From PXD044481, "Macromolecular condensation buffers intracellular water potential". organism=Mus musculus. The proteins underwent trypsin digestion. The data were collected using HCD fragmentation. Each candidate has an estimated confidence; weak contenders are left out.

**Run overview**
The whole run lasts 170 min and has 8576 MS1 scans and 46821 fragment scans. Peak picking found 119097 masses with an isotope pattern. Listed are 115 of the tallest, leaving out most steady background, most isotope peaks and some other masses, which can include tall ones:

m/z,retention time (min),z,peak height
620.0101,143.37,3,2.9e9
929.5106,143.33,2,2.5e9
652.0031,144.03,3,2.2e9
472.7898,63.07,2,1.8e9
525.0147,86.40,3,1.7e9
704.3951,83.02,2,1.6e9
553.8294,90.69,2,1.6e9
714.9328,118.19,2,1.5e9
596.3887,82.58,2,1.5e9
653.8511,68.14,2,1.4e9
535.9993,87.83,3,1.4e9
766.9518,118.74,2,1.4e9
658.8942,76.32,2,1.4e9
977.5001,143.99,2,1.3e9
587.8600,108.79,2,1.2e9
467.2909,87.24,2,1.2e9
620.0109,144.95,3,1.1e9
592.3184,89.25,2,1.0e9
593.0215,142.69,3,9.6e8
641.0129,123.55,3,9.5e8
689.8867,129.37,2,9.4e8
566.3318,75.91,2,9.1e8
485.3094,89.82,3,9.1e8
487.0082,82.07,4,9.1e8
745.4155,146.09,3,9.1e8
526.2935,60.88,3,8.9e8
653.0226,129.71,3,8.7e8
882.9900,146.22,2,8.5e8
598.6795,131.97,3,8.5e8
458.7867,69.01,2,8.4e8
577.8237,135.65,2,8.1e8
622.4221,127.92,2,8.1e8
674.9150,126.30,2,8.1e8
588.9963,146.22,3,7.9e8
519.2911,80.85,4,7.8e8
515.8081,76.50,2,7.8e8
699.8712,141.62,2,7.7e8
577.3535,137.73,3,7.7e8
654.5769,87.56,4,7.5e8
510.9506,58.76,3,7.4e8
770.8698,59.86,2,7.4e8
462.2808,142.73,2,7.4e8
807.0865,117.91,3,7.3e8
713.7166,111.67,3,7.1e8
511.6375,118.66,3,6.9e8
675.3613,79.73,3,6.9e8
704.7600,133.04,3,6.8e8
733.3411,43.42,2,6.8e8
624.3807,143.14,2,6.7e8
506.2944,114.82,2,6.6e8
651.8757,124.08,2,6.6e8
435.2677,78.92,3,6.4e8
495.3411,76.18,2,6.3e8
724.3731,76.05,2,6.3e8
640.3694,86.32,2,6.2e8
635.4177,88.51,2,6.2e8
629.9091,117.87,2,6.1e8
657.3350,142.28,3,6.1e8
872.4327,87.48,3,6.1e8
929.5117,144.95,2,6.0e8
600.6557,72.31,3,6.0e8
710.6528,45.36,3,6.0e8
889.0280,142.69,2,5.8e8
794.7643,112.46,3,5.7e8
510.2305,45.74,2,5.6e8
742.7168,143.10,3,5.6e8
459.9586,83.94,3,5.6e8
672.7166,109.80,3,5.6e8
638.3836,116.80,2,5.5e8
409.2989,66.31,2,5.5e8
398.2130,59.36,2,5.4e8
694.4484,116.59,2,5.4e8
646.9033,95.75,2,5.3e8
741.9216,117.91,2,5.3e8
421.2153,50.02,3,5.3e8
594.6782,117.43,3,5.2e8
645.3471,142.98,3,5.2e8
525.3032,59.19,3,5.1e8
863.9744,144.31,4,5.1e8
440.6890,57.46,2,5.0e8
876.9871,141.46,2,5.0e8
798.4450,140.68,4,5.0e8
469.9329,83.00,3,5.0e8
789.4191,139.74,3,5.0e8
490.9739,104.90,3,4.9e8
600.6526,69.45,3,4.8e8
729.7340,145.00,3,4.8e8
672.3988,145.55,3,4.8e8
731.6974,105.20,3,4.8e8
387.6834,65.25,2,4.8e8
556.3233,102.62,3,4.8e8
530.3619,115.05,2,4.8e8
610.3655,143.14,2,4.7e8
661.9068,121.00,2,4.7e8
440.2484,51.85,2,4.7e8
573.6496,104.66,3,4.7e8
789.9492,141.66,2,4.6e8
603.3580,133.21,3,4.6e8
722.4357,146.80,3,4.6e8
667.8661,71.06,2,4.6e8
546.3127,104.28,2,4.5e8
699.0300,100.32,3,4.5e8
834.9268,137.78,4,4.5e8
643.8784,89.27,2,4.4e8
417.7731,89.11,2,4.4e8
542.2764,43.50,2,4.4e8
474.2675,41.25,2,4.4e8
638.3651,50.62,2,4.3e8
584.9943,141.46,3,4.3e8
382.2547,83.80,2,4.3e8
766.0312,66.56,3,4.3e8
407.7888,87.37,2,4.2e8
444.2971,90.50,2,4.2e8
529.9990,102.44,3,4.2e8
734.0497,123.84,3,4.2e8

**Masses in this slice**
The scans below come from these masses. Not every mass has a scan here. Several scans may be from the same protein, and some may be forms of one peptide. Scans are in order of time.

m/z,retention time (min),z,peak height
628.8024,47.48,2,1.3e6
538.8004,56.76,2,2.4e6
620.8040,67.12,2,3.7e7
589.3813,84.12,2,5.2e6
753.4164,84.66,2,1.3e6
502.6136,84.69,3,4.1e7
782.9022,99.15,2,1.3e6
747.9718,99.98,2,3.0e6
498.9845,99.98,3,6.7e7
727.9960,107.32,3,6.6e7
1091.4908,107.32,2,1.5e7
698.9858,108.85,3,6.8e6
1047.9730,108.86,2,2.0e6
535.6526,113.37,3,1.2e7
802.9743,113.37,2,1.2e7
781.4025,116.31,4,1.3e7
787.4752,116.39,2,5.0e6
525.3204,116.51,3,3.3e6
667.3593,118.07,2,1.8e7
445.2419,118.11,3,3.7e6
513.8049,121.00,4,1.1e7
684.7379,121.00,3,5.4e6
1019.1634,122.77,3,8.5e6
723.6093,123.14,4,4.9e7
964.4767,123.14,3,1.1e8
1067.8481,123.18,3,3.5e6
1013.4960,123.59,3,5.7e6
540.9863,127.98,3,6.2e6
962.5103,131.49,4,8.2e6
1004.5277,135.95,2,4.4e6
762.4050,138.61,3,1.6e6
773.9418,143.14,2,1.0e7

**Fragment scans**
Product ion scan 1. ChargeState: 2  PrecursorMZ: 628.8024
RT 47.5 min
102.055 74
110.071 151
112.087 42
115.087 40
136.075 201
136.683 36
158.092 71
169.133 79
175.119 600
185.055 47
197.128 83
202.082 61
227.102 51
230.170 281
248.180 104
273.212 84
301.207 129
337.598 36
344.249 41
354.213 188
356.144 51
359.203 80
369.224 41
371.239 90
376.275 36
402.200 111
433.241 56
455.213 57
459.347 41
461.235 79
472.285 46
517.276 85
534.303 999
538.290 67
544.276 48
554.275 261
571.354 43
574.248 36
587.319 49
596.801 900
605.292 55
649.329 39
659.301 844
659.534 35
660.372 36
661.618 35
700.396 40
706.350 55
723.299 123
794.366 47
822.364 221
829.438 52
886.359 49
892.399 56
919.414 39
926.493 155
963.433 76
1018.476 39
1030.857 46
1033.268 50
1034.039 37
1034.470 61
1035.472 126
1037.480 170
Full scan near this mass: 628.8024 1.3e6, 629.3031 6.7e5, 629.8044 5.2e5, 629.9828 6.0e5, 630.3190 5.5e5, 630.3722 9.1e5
Likeliest peptide: (+229.16)-AC(+57.02)M(+15.99)DYPVR, 0.99
Source protein: Pituitary tumor-transforming gene 1 protein-interacting protein (Pttg1ip, Q8R143)
Peaks accounted for: imm R-NH3 112.09 | imm Y 136.08 | y1-NH3 158.09 | y1 175.12 | tag ion 230.17 | a1 273.21 | b1 301.21 | y3-NH3 354.21 | y3 371.24 | a2 433.24 | b2 461.24 | y4-NH3 517.28 | y4 534.30 | b3-CH4SO 544.28 | p-CH4SO²⁺ 596.80 | y5 649.33 | b4-CH4SO 659.30 | b4 723.30 | b5-CH4SO 822.36 | b5 886.36 | y7-CH4SO 892.40 | b6-CH4SO 919.41

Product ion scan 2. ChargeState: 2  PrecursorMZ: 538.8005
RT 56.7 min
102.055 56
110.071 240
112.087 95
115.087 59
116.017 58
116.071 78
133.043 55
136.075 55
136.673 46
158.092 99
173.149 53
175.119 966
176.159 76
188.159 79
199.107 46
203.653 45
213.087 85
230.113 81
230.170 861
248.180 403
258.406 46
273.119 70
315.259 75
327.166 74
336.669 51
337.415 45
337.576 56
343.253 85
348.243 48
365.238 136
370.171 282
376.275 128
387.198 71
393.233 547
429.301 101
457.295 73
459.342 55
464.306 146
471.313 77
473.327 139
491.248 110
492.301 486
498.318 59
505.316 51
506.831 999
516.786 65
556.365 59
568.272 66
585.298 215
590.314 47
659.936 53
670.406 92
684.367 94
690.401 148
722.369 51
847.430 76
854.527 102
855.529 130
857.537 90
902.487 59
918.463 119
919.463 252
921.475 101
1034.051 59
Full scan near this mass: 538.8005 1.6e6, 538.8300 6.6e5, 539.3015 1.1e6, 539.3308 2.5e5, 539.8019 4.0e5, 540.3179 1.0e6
Likeliest peptide: (+229.16)-YVPTPDR, 0.85
Source protein: Cell surface hyaluronidase (Cemip2, Q5FWI3)
Peaks accounted for: imm R-NH3 112.09 | imm Y 136.08 | y1-NH3 158.09 | y1 175.12 | tag ion 230.17 | y2-NH3 273.12 | a1 365.24 | y3-NH3 370.17 | y3 387.20 | b1 393.23 | a2 464.31 | b2 492.30 | y5-NH3 568.27 | y5 585.30 | y6 684.37 | b4 690.40 | b6 902.49

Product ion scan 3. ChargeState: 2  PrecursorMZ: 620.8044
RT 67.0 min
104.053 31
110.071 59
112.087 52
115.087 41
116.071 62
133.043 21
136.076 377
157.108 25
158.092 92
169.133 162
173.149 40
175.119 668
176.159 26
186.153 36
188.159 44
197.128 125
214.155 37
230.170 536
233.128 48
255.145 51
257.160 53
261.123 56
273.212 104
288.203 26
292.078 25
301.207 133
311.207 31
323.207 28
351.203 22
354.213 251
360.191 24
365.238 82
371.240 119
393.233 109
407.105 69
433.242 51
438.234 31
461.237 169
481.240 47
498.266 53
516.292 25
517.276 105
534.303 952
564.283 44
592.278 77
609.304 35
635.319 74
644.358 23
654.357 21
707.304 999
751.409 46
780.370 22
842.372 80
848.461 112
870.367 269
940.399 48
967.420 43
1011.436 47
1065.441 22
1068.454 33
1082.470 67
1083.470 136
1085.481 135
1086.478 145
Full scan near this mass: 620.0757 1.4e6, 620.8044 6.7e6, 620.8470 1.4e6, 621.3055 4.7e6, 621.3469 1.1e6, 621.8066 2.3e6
Relative to scan 1, the neutral mass is about 16.00 Da lighter. The peaks in common include that scan's b1, b2, y1, y3 and y4. Shifted by that mass: scan 1's b4 to 707.30, b5 to 870.37.
Likeliest peptide: (+229.16)-AC(+57.02)MDYPVR, 0.99
Source protein: Pituitary tumor-transforming gene 1 protein-interacting protein (Pttg1ip, Q8R143)
Peaks accounted for: imm M 104.05 | imm R-NH3 112.09 | imm C(cam) 133.04 | imm Y 136.08 | y1-H2O 157.11 | y1-NH3 158.09 | int. PV-CO 169.13 | y1 175.12 | int. PV 197.13 | tag ion 230.17 | int. YP-CO 233.13 | y2-NH3 257.16 | int. YP 261.12 | a1 273.21 | int. C(+57.02)M 292.08 | b1 301.21 | y3-NH3 354.21 | int. YPV 360.19 | y3 371.24 | int. C(+57.02)MD 407.11 | a2 433.24 | b2 461.24 | y4-H2O 516.29 | y4-NH3 517.28 | y4 534.30 | a3 564.28 | b3 592.28 | b4 707.30 | y6 780.37 | a5 842.37 | b5 870.37 | y7 940.40 | b6 967.42

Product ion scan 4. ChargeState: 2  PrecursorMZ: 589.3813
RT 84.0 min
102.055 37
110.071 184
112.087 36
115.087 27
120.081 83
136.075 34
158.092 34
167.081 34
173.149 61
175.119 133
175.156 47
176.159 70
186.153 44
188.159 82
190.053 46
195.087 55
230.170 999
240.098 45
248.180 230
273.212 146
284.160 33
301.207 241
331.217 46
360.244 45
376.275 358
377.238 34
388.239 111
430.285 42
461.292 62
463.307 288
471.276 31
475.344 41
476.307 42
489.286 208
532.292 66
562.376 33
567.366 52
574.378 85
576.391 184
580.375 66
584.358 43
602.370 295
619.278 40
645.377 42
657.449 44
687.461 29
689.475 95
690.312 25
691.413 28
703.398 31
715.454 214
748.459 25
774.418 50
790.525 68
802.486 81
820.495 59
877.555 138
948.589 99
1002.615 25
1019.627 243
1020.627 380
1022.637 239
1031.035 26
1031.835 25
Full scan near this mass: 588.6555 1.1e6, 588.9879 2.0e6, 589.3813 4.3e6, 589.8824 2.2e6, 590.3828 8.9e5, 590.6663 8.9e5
Likeliest peptide: (+229.16)-ASTLLSK(+229.16), 0.99
Source protein: Golgi-specific brefeldin A-resistance guanine nucleotide exchange factor 1 (Gbf1, Q6DFZ1)
Peaks accounted for: tag ion 230.17 | a1 273.21 | b1 301.21 | a2 360.24 | y1 376.28 | b2 388.24 | a3 461.29 | y2 463.31 | b3-H2O 471.28 | b3 489.29 | a4 574.38 | y3 576.39 | p-H2O²⁺ 580.38 | b4-H2O 584.36 | b4 602.37 | a5 687.46 | y4 689.48 | b5 715.45 | y5 790.53 | b6 802.49 | y6 877.56

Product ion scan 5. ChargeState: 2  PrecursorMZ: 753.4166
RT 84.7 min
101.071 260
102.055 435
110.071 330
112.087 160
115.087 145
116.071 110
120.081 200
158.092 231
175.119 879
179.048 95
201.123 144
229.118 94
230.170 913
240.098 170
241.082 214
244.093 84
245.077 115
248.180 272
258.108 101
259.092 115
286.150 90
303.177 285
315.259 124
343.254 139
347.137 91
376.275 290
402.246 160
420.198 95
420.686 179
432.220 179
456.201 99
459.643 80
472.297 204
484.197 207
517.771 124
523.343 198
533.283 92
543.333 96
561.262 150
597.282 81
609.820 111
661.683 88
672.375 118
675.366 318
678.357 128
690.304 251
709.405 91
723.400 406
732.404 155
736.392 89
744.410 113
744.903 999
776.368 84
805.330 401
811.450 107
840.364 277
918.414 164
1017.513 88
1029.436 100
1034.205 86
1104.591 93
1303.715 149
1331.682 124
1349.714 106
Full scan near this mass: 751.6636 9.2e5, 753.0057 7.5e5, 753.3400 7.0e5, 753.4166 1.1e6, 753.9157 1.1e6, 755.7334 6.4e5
Likeliest peptide: (+229.16)-LEAERFENLR, 0.99
Source protein: Serine--tRNA ligase, cytoplasmic (Sars1, P26638)
Peaks accounted for: imm E 102.06 | imm R-NH3 112.09 | imm F 120.08 | y1-NH3 158.09 | y1 175.12 | tag ion 230.17 | a1 315.26 | b1 343.25 | y3 402.25 | b2 472.30 | y8²⁺ 517.77 | b3 543.33 | b8²⁺ 609.82 | b4 672.38 | y5 678.36 | p-H2O²⁺ 744.41 | p-NH3²⁺ 744.90 | b5-NH3 811.45 | y8-NH3 1017.51 | b7 1104.59

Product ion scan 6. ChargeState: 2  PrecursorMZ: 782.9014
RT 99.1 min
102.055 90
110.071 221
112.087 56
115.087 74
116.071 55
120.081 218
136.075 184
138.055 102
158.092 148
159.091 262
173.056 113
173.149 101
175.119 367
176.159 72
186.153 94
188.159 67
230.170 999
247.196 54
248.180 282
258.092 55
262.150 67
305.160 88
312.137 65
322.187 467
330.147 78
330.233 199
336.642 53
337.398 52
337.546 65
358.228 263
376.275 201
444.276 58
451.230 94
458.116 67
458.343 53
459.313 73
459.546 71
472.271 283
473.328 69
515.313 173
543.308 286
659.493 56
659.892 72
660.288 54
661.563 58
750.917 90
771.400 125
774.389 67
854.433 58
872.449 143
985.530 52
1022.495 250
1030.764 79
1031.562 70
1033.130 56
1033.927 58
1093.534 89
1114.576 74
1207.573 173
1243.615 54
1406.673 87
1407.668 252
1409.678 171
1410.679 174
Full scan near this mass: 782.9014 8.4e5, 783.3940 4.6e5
Likeliest peptide: (+229.16)-QNAPMTLEEFR, 0.99
Source protein: Golgi-specific brefeldin A-resistance guanine nucleotide exchange factor 1 (Gbf1, Q6DFZ1)
Peaks accounted for: imm E 102.06 | imm R-NH3 112.09 | imm F 120.08 | y1-NH3 158.09 | y1 175.12 | tag ion 230.17 | y2-NH3 305.16 | int. PMT-H2O 312.14 | y2 322.19 | int. PMT 330.15 | a1 330.23 | b1 358.23 | a2 444.28 | y3 451.23 | b2 472.27 | a3 515.31 | b3 543.31 | b5 771.40 | p-NH3²⁺ 774.39 | b6-H2O 854.43 | b6 872.45 | b7 985.53 | y8 1022.50 | y9 1093.53 | b8 1114.58 | y10 1207.57 | b9 1243.62

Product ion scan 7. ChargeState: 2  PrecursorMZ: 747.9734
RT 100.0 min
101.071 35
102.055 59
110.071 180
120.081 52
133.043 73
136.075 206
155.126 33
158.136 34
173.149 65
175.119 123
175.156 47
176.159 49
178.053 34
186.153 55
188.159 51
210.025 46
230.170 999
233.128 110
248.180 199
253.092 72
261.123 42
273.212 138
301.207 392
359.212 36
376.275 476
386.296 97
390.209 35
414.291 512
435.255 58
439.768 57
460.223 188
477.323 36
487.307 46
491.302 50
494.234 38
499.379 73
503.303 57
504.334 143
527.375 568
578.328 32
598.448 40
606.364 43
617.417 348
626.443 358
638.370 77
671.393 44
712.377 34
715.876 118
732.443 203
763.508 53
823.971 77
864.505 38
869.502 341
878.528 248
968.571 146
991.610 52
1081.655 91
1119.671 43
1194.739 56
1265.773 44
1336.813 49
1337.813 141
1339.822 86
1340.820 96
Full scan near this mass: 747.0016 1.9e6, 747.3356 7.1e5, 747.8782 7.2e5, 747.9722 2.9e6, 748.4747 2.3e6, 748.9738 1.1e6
Likeliest peptide: (+229.16)-ALLVHDLQK(+229.16), 0.99
Source protein: Golgi-specific brefeldin A-resistance guanine nucleotide exchange factor 1 (Gbf1, Q6DFZ1)
Peaks accounted for: imm Q 101.07 | imm H 110.07 | tag ion 230.17 | int. HD 253.09 | a1 273.21 | b1 301.21 | y1 376.28 | a2 386.30 | b2 414.29 | y5²⁺ 435.26 | b6²⁺ 439.77 | y2-NH3 487.31 | int. HDLQ 494.23 | a3 499.38 | y2 504.33 | b3 527.38 | a4 598.45 | y3 617.42 | b4 626.44 | y4 732.44 | b5 763.51 | y5 869.50 | b6 878.53 | y6 968.57 | b7 991.61 | y7 1081.66 | b8 1119.67 | y8 1194.74

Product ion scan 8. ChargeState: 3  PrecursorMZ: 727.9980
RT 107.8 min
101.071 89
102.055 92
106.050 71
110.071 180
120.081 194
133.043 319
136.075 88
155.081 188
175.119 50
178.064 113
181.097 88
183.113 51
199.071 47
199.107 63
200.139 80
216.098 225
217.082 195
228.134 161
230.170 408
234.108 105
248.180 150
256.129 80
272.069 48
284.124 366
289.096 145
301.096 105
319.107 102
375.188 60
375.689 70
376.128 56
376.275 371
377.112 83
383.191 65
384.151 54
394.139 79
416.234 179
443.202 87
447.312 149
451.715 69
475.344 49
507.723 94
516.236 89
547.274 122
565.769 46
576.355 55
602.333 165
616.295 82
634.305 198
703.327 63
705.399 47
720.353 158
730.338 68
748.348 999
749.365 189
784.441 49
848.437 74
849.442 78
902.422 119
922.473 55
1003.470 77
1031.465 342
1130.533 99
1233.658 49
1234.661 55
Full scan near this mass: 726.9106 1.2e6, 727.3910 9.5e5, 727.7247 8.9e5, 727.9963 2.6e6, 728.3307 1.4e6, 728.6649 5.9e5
Likeliest peptide: (+229.16)-GEMSNPGEVC(+57.02)SALNLC(+57.02)QS, 0.99
Source protein: Prosaposin (Psap, Q61207)
Peaks accounted for: imm Q 101.07 | imm E 102.06 | y1 106.05 | imm C(cam) 133.04 | y2-H2O 216.10 | y2-NH3 217.08 | tag ion 230.17 | y2 234.11 | int. PGE 284.12 | int. C(+57.02)SA-H2O 301.10 | int. C(+57.02)SA 319.11 | y3-H2O 376.13 | y3-NH3 377.11 | int. PGEV 383.19 | y3 394.14 | b2 416.23 | b3 547.27 | b4-H2O 616.30 | b4 634.31 | a5 720.35 | b5-H2O 730.34 | b5 748.35 | b7 902.42 | a8 1003.47 | b8 1031.47 | b9 1130.53

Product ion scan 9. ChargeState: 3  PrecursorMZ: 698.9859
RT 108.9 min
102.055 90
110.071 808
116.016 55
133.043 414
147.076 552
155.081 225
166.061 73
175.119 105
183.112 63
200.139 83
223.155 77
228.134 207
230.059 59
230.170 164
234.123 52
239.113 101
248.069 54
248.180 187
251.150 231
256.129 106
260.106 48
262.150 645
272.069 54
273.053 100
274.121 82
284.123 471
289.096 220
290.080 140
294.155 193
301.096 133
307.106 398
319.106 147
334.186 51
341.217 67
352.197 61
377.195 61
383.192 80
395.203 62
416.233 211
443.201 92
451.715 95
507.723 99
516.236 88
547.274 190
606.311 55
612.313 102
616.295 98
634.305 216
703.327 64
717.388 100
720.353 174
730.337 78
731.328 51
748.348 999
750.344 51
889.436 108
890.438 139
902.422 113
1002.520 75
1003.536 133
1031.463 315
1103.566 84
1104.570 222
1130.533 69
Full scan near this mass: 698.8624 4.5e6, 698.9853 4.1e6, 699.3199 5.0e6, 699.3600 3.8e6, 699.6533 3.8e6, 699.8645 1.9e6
Compared with scan 8, this peptide measures about 87.04 Da lighter. Shared peaks include scan 8's b2, b3, b4, b5, b7, b8 and b9. Moved by the same mass: scan 8's y2 to 147.08 (y1 here), y3 to 307.11 (y2 here).
Likeliest peptide: (+229.16)-GEMSNPGEVC(+57.02)SALNLC(+57.02)Q, 0.99
Source protein: Prosaposin (Psap, Q61207)
Peaks accounted for: imm E 102.06 | imm C(cam) 133.04 | y1 147.08 | tag ion 230.17 | int. PGE 284.12 | y2-H2O 289.10 | y2-NH3 290.08 | int. C(+57.02)SA-H2O 301.10 | y2 307.11 | int. C(+57.02)SA 319.11 | int. LNL 341.22 | int. PGEV 383.19 | b2 416.23 | b3 547.27 | a4 606.31 | b4-H2O 616.30 | b4 634.31 | a5 720.35 | b5-H2O 730.34 | b5-NH3 731.33 | b5 748.35 | b7 902.42 | b8 1031.46 | b9 1130.53

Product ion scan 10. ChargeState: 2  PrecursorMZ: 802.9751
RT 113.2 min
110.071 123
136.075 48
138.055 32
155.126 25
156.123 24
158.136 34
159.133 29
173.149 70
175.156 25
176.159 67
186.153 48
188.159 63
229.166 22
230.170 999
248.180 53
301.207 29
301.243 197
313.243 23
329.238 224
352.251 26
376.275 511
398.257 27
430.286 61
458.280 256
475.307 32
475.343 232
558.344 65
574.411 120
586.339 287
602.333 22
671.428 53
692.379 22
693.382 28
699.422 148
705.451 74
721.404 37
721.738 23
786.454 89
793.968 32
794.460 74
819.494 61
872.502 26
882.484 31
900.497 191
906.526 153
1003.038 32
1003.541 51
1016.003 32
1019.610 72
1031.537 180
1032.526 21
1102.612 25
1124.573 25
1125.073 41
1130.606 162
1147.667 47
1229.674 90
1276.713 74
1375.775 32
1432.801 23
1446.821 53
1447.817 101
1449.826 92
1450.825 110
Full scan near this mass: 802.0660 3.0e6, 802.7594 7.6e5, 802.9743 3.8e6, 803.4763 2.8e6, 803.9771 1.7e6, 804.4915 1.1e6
Likeliest peptide: (+229.16)-VEQLSNMVVK(+229.16), 0.99
Source protein: Transforming growth factor beta-3 proprotein (Tgfb3, P17125)
Peaks accounted for: tag ion 230.17 | a1 301.24 | b1 329.24 | y1 376.28 | a2 430.29 | b2 458.28 | y2 475.34 | a3 558.34 | y3 574.41 | b3 586.34 | a4 671.43 | b4 699.42 | y4 705.45 | b5 786.45 | p-H2O²⁺ 793.97 | p-NH3²⁺ 794.46 | y5 819.49 | a6 872.50 | b6-H2O 882.48 | b6 900.50 | y6 906.53 | a7 1003.54 | y7 1019.61 | b7 1031.54 | a8 1102.61 | b8 1130.61 | y8 1147.67 | b9 1229.67 | y9 1276.71

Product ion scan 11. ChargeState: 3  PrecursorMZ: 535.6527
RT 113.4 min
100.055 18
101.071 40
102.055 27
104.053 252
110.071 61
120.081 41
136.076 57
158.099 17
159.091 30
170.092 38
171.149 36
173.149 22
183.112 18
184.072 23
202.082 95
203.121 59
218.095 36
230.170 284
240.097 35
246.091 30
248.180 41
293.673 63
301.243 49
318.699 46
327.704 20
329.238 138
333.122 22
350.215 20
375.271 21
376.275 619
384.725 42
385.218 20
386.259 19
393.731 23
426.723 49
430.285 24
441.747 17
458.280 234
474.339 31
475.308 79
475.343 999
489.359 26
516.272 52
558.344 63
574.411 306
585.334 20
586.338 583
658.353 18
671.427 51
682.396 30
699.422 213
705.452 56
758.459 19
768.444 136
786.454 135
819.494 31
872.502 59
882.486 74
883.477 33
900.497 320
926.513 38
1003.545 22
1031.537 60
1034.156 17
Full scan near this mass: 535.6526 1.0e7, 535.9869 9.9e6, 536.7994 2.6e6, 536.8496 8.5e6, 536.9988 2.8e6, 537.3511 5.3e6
The same neutral mass as scan 10, in a different charge state and at about the same time. The peaks in common include scan 10's b5, b6, b7, y1, y2, y3, y4 and y5.
Likeliest peptide: (+229.16)-VEQLSNMVVK(+229.16), 0.99
Source protein: Transforming growth factor beta-3 proprotein (Tgfb3, P17125)
Peaks accounted for: imm Q 101.07 | imm E 102.06 | imm M 104.05 | int. SN-H2O 184.07 | int. SN 202.08 | int. NM-CO 218.10 | tag ion 230.17 | int. NM 246.09 | a1 301.24 | b1 329.24 | int. SNM 333.12 | y1 376.28 | a2 430.29 | b2 458.28 | y2 475.34 | a3 558.34 | y3 574.41 | b3 586.34 | a4 671.43 | b4-NH3 682.40 | b4 699.42 | y4 705.45 | a5 758.46 | b5-H2O 768.44 | b5 786.45 | y5 819.49 | a6 872.50 | b6-H2O 882.49 | b6-NH3 883.48 | b6 900.50 | a7 1003.55 | b7 1031.54

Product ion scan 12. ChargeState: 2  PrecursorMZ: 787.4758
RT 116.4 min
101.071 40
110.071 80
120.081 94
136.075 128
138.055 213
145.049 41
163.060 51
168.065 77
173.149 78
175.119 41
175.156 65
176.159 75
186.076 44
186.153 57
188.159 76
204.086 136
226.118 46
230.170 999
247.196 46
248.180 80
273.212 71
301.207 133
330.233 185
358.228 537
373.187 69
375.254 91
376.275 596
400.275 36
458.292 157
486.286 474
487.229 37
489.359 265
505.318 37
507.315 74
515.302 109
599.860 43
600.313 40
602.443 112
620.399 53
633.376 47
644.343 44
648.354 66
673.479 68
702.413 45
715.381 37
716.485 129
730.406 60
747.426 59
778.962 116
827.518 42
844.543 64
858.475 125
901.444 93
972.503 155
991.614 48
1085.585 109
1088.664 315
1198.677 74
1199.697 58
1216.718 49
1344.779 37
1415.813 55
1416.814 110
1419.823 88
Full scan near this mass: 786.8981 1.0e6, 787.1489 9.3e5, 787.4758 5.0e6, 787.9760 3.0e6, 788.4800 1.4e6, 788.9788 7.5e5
Likeliest peptide: (+229.16)-QQPFQNLLK(+229.16), 0.99
Source protein: Regulator of nonsense transcripts 2 (Upf2, A2AT37)
Peaks accounted for: imm Q 101.07 | imm F 120.08 | int. QP 226.12 | tag ion 230.17 | a1 330.23 | b1 358.23 | int. QPF 373.19 | y1 376.28 | a2 458.29 | b2 486.29 | int. PFQN 487.23 | y2 489.36 | int. PFQNL 600.31 | y3 602.44 | a4 702.41 | y4 716.49 | b4 730.41 | p-NH3²⁺ 778.96 | y5-NH3 827.52 | y5 844.54 | b6 972.50 | y6 991.61 | b7 1085.59 | y7 1088.66 | b8 1198.68 | y8-NH3 1199.70 | y8 1216.72
Probable co-eluting peptide: (+229.16)-AVDEAADALLK(+229.16) (2+, m/z 787.46): b2 400.28 | b3 515.30 | b4 644.34 | y4 673.48 | b5 715.38 | b7 901.44

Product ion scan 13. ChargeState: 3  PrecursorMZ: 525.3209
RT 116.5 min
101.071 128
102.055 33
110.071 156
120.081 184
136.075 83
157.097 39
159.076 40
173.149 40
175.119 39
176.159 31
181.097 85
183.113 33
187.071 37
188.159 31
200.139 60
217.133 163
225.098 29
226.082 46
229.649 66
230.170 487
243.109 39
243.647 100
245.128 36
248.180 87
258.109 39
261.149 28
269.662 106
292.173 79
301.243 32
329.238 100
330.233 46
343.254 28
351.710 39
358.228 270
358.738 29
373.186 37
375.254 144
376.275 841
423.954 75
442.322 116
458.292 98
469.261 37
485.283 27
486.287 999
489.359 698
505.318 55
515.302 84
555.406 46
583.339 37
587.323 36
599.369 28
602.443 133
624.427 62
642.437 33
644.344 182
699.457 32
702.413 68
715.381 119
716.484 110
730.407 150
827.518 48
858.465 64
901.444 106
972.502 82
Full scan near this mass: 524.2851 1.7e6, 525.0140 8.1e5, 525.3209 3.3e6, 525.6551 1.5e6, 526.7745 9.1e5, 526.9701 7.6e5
The same neutral mass as scan 12, in a different charge state and at about the same time. Recurring here: scan 12's b1, b2, b4, b6, y1, y2, y3 and y4.
Likeliest peptide: (+229.16)-QQPFQNLLK(+229.16), 0.99
Source protein: Regulator of nonsense transcripts 2 (Upf2, A2AT37)
Peaks accounted for: imm Q 101.07 | imm F 120.08 | int. PF-CO 217.13 | tag ion 230.17 | int. QN 243.11 | int. PF 245.13 | a1 330.23 | b1 358.23 | int. QPF 373.19 | y1 376.28 | a2 458.29 | b2-NH3 469.26 | b2 486.29 | y2 489.36 | b3 583.34 | y3 602.44 | y4-NH3 699.46 | a4 702.41 | y4 716.48 | b4 730.41 | y5-NH3 827.52 | b5 858.47 | b6 972.50
Probable co-eluting peptide: (+229.16)-AVDEAADALLK(+229.16) (3+, m/z 525.31): b3 515.30 | b4 644.34 | b5 715.38 | b7 901.44

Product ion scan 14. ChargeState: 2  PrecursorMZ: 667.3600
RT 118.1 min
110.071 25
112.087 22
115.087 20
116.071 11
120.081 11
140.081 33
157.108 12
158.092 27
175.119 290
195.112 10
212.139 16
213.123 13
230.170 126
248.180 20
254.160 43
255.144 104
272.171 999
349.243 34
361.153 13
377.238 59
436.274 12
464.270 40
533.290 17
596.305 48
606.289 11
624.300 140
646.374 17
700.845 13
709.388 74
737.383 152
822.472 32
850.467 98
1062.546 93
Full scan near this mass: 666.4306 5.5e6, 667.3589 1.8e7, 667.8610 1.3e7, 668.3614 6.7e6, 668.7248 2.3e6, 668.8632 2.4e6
Likeliest peptide: (+229.16)-FSC(+57.02)LLPDPR, 0.99
Source protein: Golgi-specific brefeldin A-resistance guanine nucleotide exchange factor 1 (Gbf1, Q6DFZ1)
Peaks accounted for: imm R-NH3 112.09 | imm F 120.08 | y1-H2O 157.11 | y1-NH3 158.09 | y1 175.12 | tag ion 230.17 | y2-H2O 254.16 | y2-NH3 255.14 | y2 272.17 | a1 349.24 | int. SC(+57.02)L 361.15 | b1 377.24 | a2 436.27 | b2 464.27 | a3 596.31 | b3-H2O 606.29 | b3 624.30 | a4 709.39 | b4 737.38 | a5 822.47 | b5 850.47 | b7 1062.55

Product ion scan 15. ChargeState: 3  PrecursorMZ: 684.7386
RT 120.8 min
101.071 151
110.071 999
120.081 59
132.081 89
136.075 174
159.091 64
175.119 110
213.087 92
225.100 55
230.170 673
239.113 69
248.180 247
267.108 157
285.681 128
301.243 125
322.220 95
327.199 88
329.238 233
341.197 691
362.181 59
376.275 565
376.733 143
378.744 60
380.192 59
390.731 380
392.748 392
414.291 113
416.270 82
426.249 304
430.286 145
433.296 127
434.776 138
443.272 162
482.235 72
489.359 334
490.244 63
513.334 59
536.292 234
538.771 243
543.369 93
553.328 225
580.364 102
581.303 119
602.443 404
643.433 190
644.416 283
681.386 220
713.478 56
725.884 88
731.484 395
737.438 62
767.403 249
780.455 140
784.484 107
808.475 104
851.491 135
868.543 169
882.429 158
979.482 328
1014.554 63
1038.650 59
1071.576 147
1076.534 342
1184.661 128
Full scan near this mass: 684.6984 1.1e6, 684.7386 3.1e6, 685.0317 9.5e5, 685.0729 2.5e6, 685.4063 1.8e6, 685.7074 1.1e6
Likeliest peptide: (+229.16)-VSHQVAYGLHELLK(+229.16), 0.99
Source protein: Golgi-specific brefeldin A-resistance guanine nucleotide exchange factor 1 (Gbf1, Q6DFZ1)
Peaks accounted for: imm Q 101.07 | imm H 110.07 | imm Y 136.08 | int. SH 225.10 | tag ion 230.17 | int. HE-CO 239.11 | int. HE 267.11 | a1 301.24 | b1 329.24 | b4²⁺ 341.20 | int. LHE-H2O 362.18 | y1 376.28 | int. LHE 380.19 | b5²⁺ 390.73 | b2 416.27 | b6²⁺ 426.25 | y5²⁺ 434.78 | y2 489.36 | b8²⁺ 536.29 | b3 553.33 | y3 602.44 | b4 681.39 | y4-H2O 713.48 | b11²⁺ 725.88 | y4 731.48 | b5 780.46 | b6 851.49 | y5 868.54 | b7 1014.55 | y7 1038.65 | b8 1071.58 | b9 1184.66

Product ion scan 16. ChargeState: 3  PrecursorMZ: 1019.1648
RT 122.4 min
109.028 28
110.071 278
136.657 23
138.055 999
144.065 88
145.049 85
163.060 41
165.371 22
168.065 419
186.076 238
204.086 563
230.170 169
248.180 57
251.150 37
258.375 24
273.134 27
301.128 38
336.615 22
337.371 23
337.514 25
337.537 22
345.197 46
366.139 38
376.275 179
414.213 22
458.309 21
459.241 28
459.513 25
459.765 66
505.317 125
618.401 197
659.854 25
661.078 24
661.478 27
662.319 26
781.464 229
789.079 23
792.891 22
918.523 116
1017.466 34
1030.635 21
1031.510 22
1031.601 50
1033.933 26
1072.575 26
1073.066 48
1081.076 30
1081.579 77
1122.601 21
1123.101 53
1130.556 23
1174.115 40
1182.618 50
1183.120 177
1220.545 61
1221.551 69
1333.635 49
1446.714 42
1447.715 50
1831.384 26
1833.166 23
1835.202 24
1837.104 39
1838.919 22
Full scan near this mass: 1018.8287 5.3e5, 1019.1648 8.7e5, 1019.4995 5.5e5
Likeliest peptide: (+229.16)-DN(+892.32)ATQEEILHYLEK(+229.16) picked at isotope +2, 0.90
Source protein: Prosaposin (Psap, Q61207)
Peaks accounted for: imm H 110.07 | HexNAc fragment 138.06 | HexNAc fragment 144.07 | HexNAc-2H2O 168.07 | HexNAc-H2O 186.08 | HexNAc 204.09 | tag ion 230.17 | int. LH 251.15 | int. HY-CO 273.13 | int. HY 301.13 | b1 345.20 | HexHexNAc 366.14 | y1 376.28 | int. LHY 414.21 | b2 459.24 | y5²⁺ 459.77 | y2 505.32 | y3 618.40 | y4 781.46 | y5 918.52 | b7 1017.47 | y6 1031.60 | Y0²⁺ 1081.08 | Y0²⁺ M+1 1081.58 | b8 1130.56 | Y1²⁺ 1182.62 | Y1²⁺ M+1 1183.12

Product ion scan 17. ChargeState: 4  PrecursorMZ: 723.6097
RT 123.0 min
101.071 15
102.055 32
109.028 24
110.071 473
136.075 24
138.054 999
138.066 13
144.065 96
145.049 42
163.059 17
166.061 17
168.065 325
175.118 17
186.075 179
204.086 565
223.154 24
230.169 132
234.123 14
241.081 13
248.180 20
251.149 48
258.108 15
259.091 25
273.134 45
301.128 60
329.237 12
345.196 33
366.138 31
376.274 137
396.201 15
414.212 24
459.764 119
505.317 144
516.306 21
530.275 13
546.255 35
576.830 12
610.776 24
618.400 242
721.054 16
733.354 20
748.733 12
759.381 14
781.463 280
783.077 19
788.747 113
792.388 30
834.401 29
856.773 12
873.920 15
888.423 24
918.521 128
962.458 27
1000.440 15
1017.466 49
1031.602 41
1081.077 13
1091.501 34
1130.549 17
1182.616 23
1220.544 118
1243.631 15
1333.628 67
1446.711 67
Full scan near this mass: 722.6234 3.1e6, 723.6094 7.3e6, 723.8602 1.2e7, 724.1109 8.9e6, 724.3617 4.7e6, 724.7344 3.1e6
Likeliest peptide: (+229.16)-DN(+730.26)ATQEEILHYLEK(+229.16), 0.90
Source protein: Prosaposin (Psap, Q61207)
Peaks accounted for: imm Q 101.07 | imm E 102.06 | imm H 110.07 | imm Y 136.08 | HexNAc fragment 138.05 | HexNAc fragment 144.07 | HexNAc-2H2O 168.07 | HexNAc-H2O 186.08 | HexNAc 204.09 | int. LH-CO 223.15 | tag ion 230.17 | int. EE-H2O 241.08 | int. LH 251.15 | int. QE 258.11 | int. EE 259.09 | int. HY-CO 273.13 | int. HY 301.13 | b1 345.20 | HexHexNAc 366.14 | y1 376.27 | int. LHY 414.21 | y5²⁺ 459.76 | y2 505.32 | y6²⁺ 516.31 | b3 530.28 | y3 618.40 | Y0³⁺ 721.05 | b5 759.38 | y4 781.46 | Y1³⁺ 788.75 | b6 888.42 | y5 918.52 | b7-NH3 1000.44 | b7 1017.47 | y6 1031.60 | Y0²⁺ 1081.08 | b8 1130.55 | Y1²⁺ 1182.62 | b9 1243.63

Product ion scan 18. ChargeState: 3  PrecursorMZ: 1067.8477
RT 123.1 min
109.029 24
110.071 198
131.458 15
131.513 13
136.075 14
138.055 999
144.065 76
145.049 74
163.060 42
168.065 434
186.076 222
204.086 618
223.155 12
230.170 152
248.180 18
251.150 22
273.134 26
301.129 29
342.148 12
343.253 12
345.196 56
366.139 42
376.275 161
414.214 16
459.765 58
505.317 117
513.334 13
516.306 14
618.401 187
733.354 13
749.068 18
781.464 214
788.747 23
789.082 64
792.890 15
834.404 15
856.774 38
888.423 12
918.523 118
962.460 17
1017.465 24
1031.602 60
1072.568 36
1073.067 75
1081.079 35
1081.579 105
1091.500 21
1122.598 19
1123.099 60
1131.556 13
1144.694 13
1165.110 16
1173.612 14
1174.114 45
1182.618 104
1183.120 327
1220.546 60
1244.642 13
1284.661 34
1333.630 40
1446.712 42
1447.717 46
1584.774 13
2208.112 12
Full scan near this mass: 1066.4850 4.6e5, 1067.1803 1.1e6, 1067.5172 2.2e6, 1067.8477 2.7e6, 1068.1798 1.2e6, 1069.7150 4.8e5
Likeliest peptide: (+229.16)-DNATQEEILHYLEK(+229.16) carrying about 1038 Da of N-glycan of unsettled composition, taking the precursor as the M+2 isotope peak, 0.90
Source protein: Prosaposin (Psap, Q61207)
Peaks accounted for: imm H 110.07 | imm Y 136.08 | HexNAc fragment 138.06 | HexNAc fragment 144.07 | HexNAc-2H2O 168.07 | HexNAc-H2O 186.08 | HexNAc 204.09 | int. LH-CO 223.16 | tag ion 230.17 | int. LH 251.15 | int. HY-CO 273.13 | int. HY 301.13 | b1 345.20 | HexHexNAc 366.14 | y1 376.28 | int. LHY 414.21 | y5²⁺ 459.77 | y2 505.32 | y6²⁺ 516.31 | y3 618.40 | y4 781.46 | Y1³⁺ 788.75 | b6 888.42 | y5 918.52 | b7 1017.47 | y6 1031.60 | Y0²⁺ 1081.08 | y7 1144.69 | Y1²⁺ 1182.62

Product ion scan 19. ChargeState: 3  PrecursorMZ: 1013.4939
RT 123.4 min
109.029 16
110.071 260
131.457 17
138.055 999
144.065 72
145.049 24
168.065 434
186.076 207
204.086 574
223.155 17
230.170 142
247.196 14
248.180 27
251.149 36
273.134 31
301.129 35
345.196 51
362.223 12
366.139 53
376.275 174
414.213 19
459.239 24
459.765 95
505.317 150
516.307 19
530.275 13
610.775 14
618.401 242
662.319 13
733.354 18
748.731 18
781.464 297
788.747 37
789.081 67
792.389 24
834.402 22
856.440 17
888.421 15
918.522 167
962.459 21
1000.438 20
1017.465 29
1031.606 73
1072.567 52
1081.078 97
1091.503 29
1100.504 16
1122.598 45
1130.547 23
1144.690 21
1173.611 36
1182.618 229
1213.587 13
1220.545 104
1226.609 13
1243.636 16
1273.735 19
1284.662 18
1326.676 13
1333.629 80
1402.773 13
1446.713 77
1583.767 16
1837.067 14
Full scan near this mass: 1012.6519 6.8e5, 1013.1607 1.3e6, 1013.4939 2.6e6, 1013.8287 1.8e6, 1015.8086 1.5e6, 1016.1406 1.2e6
Likeliest peptide: (+229.16)-DNATQEEILHYLEK(+229.16), glycosylated (about 876 Da of glycan, composition uncertain), taking the precursor as the M+1 isotope peak, 0.90
Source protein: Prosaposin (Psap, Q61207)
Peaks accounted for: imm H 110.07 | HexNAc fragment 138.06 | HexNAc fragment 144.07 | HexNAc-2H2O 168.07 | HexNAc-H2O 186.08 | HexNAc 204.09 | int. LH-CO 223.16 | tag ion 230.17 | int. LH 251.15 | int. HY-CO 273.13 | int. HY 301.13 | b1 345.20 | HexHexNAc 366.14 | y1 376.28 | int. LHY 414.21 | b2 459.24 | y5²⁺ 459.77 | y2 505.32 | y6²⁺ 516.31 | b3 530.28 | y3 618.40 | y4 781.46 | Y1³⁺ 788.75 | Y1³⁺ M+1 789.08 | Y2³⁺ 856.44 | b6 888.42 | y5 918.52 | b7-NH3 1000.44 | b7 1017.47 | y6 1031.61 | Y0²⁺ 1081.08 | b8 1130.55 | y7 1144.69 | Y1²⁺ 1182.62 | b9-NH3 1226.61 | b9 1243.64 | y8 1273.74 | y9 1402.77

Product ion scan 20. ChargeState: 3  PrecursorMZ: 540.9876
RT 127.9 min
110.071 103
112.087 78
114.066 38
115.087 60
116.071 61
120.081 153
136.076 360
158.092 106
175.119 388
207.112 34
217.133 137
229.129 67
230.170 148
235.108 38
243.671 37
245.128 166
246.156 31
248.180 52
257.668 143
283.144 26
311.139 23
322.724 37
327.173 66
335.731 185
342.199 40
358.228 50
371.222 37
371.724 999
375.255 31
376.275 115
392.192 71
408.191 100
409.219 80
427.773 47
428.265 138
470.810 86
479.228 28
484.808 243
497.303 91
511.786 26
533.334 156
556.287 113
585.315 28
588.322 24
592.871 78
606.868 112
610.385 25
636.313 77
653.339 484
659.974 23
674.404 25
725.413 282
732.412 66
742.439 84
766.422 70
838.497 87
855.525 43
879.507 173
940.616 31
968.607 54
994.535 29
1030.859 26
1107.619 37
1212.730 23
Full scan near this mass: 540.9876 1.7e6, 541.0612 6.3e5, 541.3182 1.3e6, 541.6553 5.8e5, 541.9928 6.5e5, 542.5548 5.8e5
Likeliest peptide: (+229.16)-QRLDLLPFYAR, 0.99
Source protein: Regulator of nonsense transcripts 2 (Upf2, A2AT37)
Peaks accounted for: imm R-NH3 112.09 | imm F 120.08 | imm Y 136.08 | y1-NH3 158.09 | y1 175.12 | int. YA-CO 207.11 | int. PF-CO 217.13 | y2-NH3 229.13 | tag ion 230.17 | int. YA 235.11 | int. PF 245.13 | y2 246.16 | b2²⁺ 257.67 | int. FY-CO 283.14 | int. FY 311.14 | y5²⁺ 327.17 | int. LDL 342.20 | b1 358.23 | b4²⁺ 371.72 | y3-NH3 392.19 | int. PFY 408.19 | y3 409.22 | b5²⁺ 428.27 | int. PFYA 479.23 | b6²⁺ 484.81 | b2-NH3 497.30 | b7²⁺ 533.33 | y4 556.29 | b8²⁺ 606.87 | b3-NH3 610.39 | y5-NH3 636.31 | y5 653.34 | b4-NH3 725.41 | b4 742.44 | y6 766.42 | b5-NH3 838.50 | b5 855.53 | y7 879.51 | a6 940.62 | b6 968.61 | y8 994.54 | y9 1107.62 | b8 1212.73

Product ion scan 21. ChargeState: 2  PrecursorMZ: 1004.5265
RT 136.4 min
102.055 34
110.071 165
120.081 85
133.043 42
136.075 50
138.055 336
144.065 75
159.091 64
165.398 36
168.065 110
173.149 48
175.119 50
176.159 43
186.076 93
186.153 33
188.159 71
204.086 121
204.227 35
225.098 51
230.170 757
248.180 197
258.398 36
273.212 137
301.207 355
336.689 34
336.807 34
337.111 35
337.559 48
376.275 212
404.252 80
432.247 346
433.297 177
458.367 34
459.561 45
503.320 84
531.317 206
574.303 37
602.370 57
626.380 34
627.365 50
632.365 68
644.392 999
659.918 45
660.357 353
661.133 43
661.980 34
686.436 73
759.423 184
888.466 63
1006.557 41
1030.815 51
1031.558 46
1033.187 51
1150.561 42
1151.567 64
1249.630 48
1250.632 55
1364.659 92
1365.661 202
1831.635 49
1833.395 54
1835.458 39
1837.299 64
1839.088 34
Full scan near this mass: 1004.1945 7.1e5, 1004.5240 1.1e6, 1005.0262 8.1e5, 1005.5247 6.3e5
Likeliest peptide: (+229.16)-AMVEVEDFVDPNGK(+229.16), 0.99
Source protein: Golgi-specific brefeldin A-resistance guanine nucleotide exchange factor 1 (Gbf1, Q6DFZ1)
Peaks accounted for: imm E 102.06 | imm F 120.08 | tag ion 230.17 | a1 273.21 | b1 301.21 | y1 376.28 | a2 404.25 | b2 432.25 | y2 433.30 | a3 503.32 | b3 531.32 | y4-H2O 626.38 | y4-NH3 627.37 | a4 632.37 | y4 644.39 | b4 660.36 | b5 759.42 | b6 888.47 | b8 1150.56 | b9 1249.63 | b9 M+1 1250.63 | b10 1364.66

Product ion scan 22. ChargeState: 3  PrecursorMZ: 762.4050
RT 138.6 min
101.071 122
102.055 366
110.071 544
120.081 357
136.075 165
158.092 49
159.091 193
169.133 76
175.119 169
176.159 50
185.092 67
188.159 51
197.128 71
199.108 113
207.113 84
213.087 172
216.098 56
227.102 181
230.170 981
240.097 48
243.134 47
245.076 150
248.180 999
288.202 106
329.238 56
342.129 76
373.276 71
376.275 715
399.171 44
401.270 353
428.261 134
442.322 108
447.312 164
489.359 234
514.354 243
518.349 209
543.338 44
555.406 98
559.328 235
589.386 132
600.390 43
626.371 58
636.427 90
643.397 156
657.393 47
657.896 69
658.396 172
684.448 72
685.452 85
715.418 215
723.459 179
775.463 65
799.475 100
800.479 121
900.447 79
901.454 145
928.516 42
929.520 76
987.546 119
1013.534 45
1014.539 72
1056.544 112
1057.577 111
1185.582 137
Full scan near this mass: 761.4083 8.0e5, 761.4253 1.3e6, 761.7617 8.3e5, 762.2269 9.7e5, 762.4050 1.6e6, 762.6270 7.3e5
Likeliest peptide: (+229.16)-TLDVGPEDELPDWAAAK(+229.16), 0.99
Source protein: Phosphorylase b kinase gamma catalytic chain, liver/testis isoform (Phkg2, Q9DB30)
Peaks accounted for: imm E 102.06 | imm W 159.09 | tag ion 230.17 | int. PED 342.13 | y1 376.28 | y2 447.31 | y3 518.35 | b3 559.33 | y4 589.39 | b4 658.40 | b5 715.42 | y5 775.46 | y7 987.55 | b8 1056.54 | b9 1185.58

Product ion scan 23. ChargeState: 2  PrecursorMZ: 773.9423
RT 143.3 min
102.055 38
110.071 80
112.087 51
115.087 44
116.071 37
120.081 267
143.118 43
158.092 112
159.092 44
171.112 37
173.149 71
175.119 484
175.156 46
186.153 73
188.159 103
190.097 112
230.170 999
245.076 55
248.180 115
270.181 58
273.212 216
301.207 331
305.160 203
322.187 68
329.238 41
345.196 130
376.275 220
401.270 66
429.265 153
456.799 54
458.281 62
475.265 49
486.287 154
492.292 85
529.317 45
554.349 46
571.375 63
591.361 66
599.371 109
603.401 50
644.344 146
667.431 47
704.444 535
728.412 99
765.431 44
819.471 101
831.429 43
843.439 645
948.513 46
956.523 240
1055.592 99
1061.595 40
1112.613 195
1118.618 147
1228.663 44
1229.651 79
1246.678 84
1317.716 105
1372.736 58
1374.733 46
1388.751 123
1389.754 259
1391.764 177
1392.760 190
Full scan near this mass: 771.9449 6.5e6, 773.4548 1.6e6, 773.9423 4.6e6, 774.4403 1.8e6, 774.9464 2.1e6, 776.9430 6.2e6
Likeliest peptide: (+229.16)-AQGLEDLVGIFR, 0.99
Source protein: WD repeat, SAM and U-box domain-containing protein 1 (Wdsub1, Q9D0I6)
Peaks accounted for: imm E 102.06 | imm R-NH3 112.09 | imm F 120.08 | int. GL-CO 143.12 | y1-NH3 158.09 | int. GL 171.11 | y1 175.12 | tag ion 230.17 | int. ED 245.08 | int. LVG 270.18 | a1 273.21 | b1 301.21 | y2-NH3 305.16 | y2 322.19 | a2 401.27 | b2 429.27 | y4-NH3 475.27 | b3 486.29 | y4 492.29 | a4 571.38 | y5 591.36 | b4 599.37 | y6 704.44 | b5 728.41 | p-NH3²⁺ 765.43 | y7 819.47 | b6 843.44 | y8 948.51 | b7 956.52 | b8 1055.59 | y9 1061.60 | b9 1112.61 | y10 1118.62 | y11-H2O 1228.66 | y11-NH3 1229.65 | y11 1246.68

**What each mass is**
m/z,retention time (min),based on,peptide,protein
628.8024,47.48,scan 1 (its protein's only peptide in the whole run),(+229.16)-AC(+57.02)M(+15.99)DYPVR,Pttg1ip (rests on one peptide)
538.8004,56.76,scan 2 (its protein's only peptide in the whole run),(+229.16)-YVPTPDR,Cemip2 (rests on one peptide)
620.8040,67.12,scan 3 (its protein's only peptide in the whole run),(+229.16)-AC(+57.02)MDYPVR,Pttg1ip (rests on one peptide)
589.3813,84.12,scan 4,(+229.16)-ASTLLSK(+229.16),Gbf1
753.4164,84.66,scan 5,(+229.16)-LEAERFENLR,Sars1
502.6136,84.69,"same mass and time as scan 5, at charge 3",(+229.16)-LEAERFENLR,Sars1
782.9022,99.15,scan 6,(+229.16)-QNAPMTLEEFR,Gbf1
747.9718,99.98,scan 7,(+229.16)-ALLVHDLQK(+229.16),Gbf1
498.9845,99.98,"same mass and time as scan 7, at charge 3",(+229.16)-ALLVHDLQK(+229.16),Gbf1
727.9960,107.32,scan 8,(+229.16)-GEMSNPGEVC(+57.02)SALNLC(+57.02)QS,Psap
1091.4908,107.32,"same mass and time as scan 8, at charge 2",(+229.16)-GEMSNPGEVC(+57.02)SALNLC(+57.02)QS,Psap
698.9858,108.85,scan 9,(+229.16)-GEMSNPGEVC(+57.02)SALNLC(+57.02)Q,Psap
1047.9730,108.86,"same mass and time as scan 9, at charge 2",(+229.16)-GEMSNPGEVC(+57.02)SALNLC(+57.02)Q,Psap
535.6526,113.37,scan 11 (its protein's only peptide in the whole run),(+229.16)-VEQLSNMVVK(+229.16),Tgfb3 (rests on one peptide)
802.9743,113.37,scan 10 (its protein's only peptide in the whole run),(+229.16)-VEQLSNMVVK(+229.16),Tgfb3 (rests on one peptide)
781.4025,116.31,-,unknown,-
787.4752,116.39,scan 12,(+229.16)-QQPFQNLLK(+229.16),Upf2
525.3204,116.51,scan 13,(+229.16)-QQPFQNLLK(+229.16),Upf2
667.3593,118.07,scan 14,(+229.16)-FSC(+57.02)LLPDPR,Gbf1
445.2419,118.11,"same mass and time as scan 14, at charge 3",(+229.16)-FSC(+57.02)LLPDPR,Gbf1
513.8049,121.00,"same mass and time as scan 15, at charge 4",(+229.16)-VSHQVAYGLHELLK(+229.16),Gbf1
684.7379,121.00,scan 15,(+229.16)-VSHQVAYGLHELLK(+229.16),Gbf1
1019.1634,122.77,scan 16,(+229.16)-DN(+892.32)ATQEEILHYLEK(+229.16) picked at isotope +2,Psap
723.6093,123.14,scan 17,(+229.16)-DN(+730.26)ATQEEILHYLEK(+229.16),Psap
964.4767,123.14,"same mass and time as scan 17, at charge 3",(+229.16)-DN(+730.26)ATQEEILHYLEK(+229.16),Psap
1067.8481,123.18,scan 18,"(+229.16)-DNATQEEILHYLEK(+229.16) plus an N-glycan near 1038 Da; its composition is open, taking the precursor as the M+2 isotope peak",Psap
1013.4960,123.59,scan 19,"(+229.16)-DNATQEEILHYLEK(+229.16) with an N-glycan of about 876 Da, composition not settled, taking the precursor as the M+1 isotope peak",Psap
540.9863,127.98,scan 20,(+229.16)-QRLDLLPFYAR,Upf2
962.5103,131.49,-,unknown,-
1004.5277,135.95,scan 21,(+229.16)-AMVEVEDFVDPNGK(+229.16),Gbf1
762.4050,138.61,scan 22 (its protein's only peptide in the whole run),(+229.16)-TLDVGPEDELPDWAAAK(+229.16),Phkg2 (rests on one peptide)
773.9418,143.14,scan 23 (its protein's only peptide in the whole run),(+229.16)-AQGLEDLVGIFR,Wdsub1 (rests on one peptide)

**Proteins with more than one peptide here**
- Scans 4, 6, 7, 14, 15 and 21: 6 peptides of Golgi-specific brefeldin A-resistance guanine nucleotide exchange factor 1 (Gbf1, Q6DFZ1). These scans cover residues 683-691, 845-855, 1046-1059, 1238-1251, 1573-1581 and 1621-1627 of its 1861 residues.
- Scans 8, 9, 16, 17, 18 and 19: 3 peptides of Prosaposin (Psap, Q61207). These scans cover residues 79-92 and 123-140 of its 557 residues.
- Scans 12, 13 and 20: 2 peptides of Regulator of nonsense transcripts 2 (Upf2, A2AT37). These scans cover residues 348-356 and 612-622 of its 1269 residues.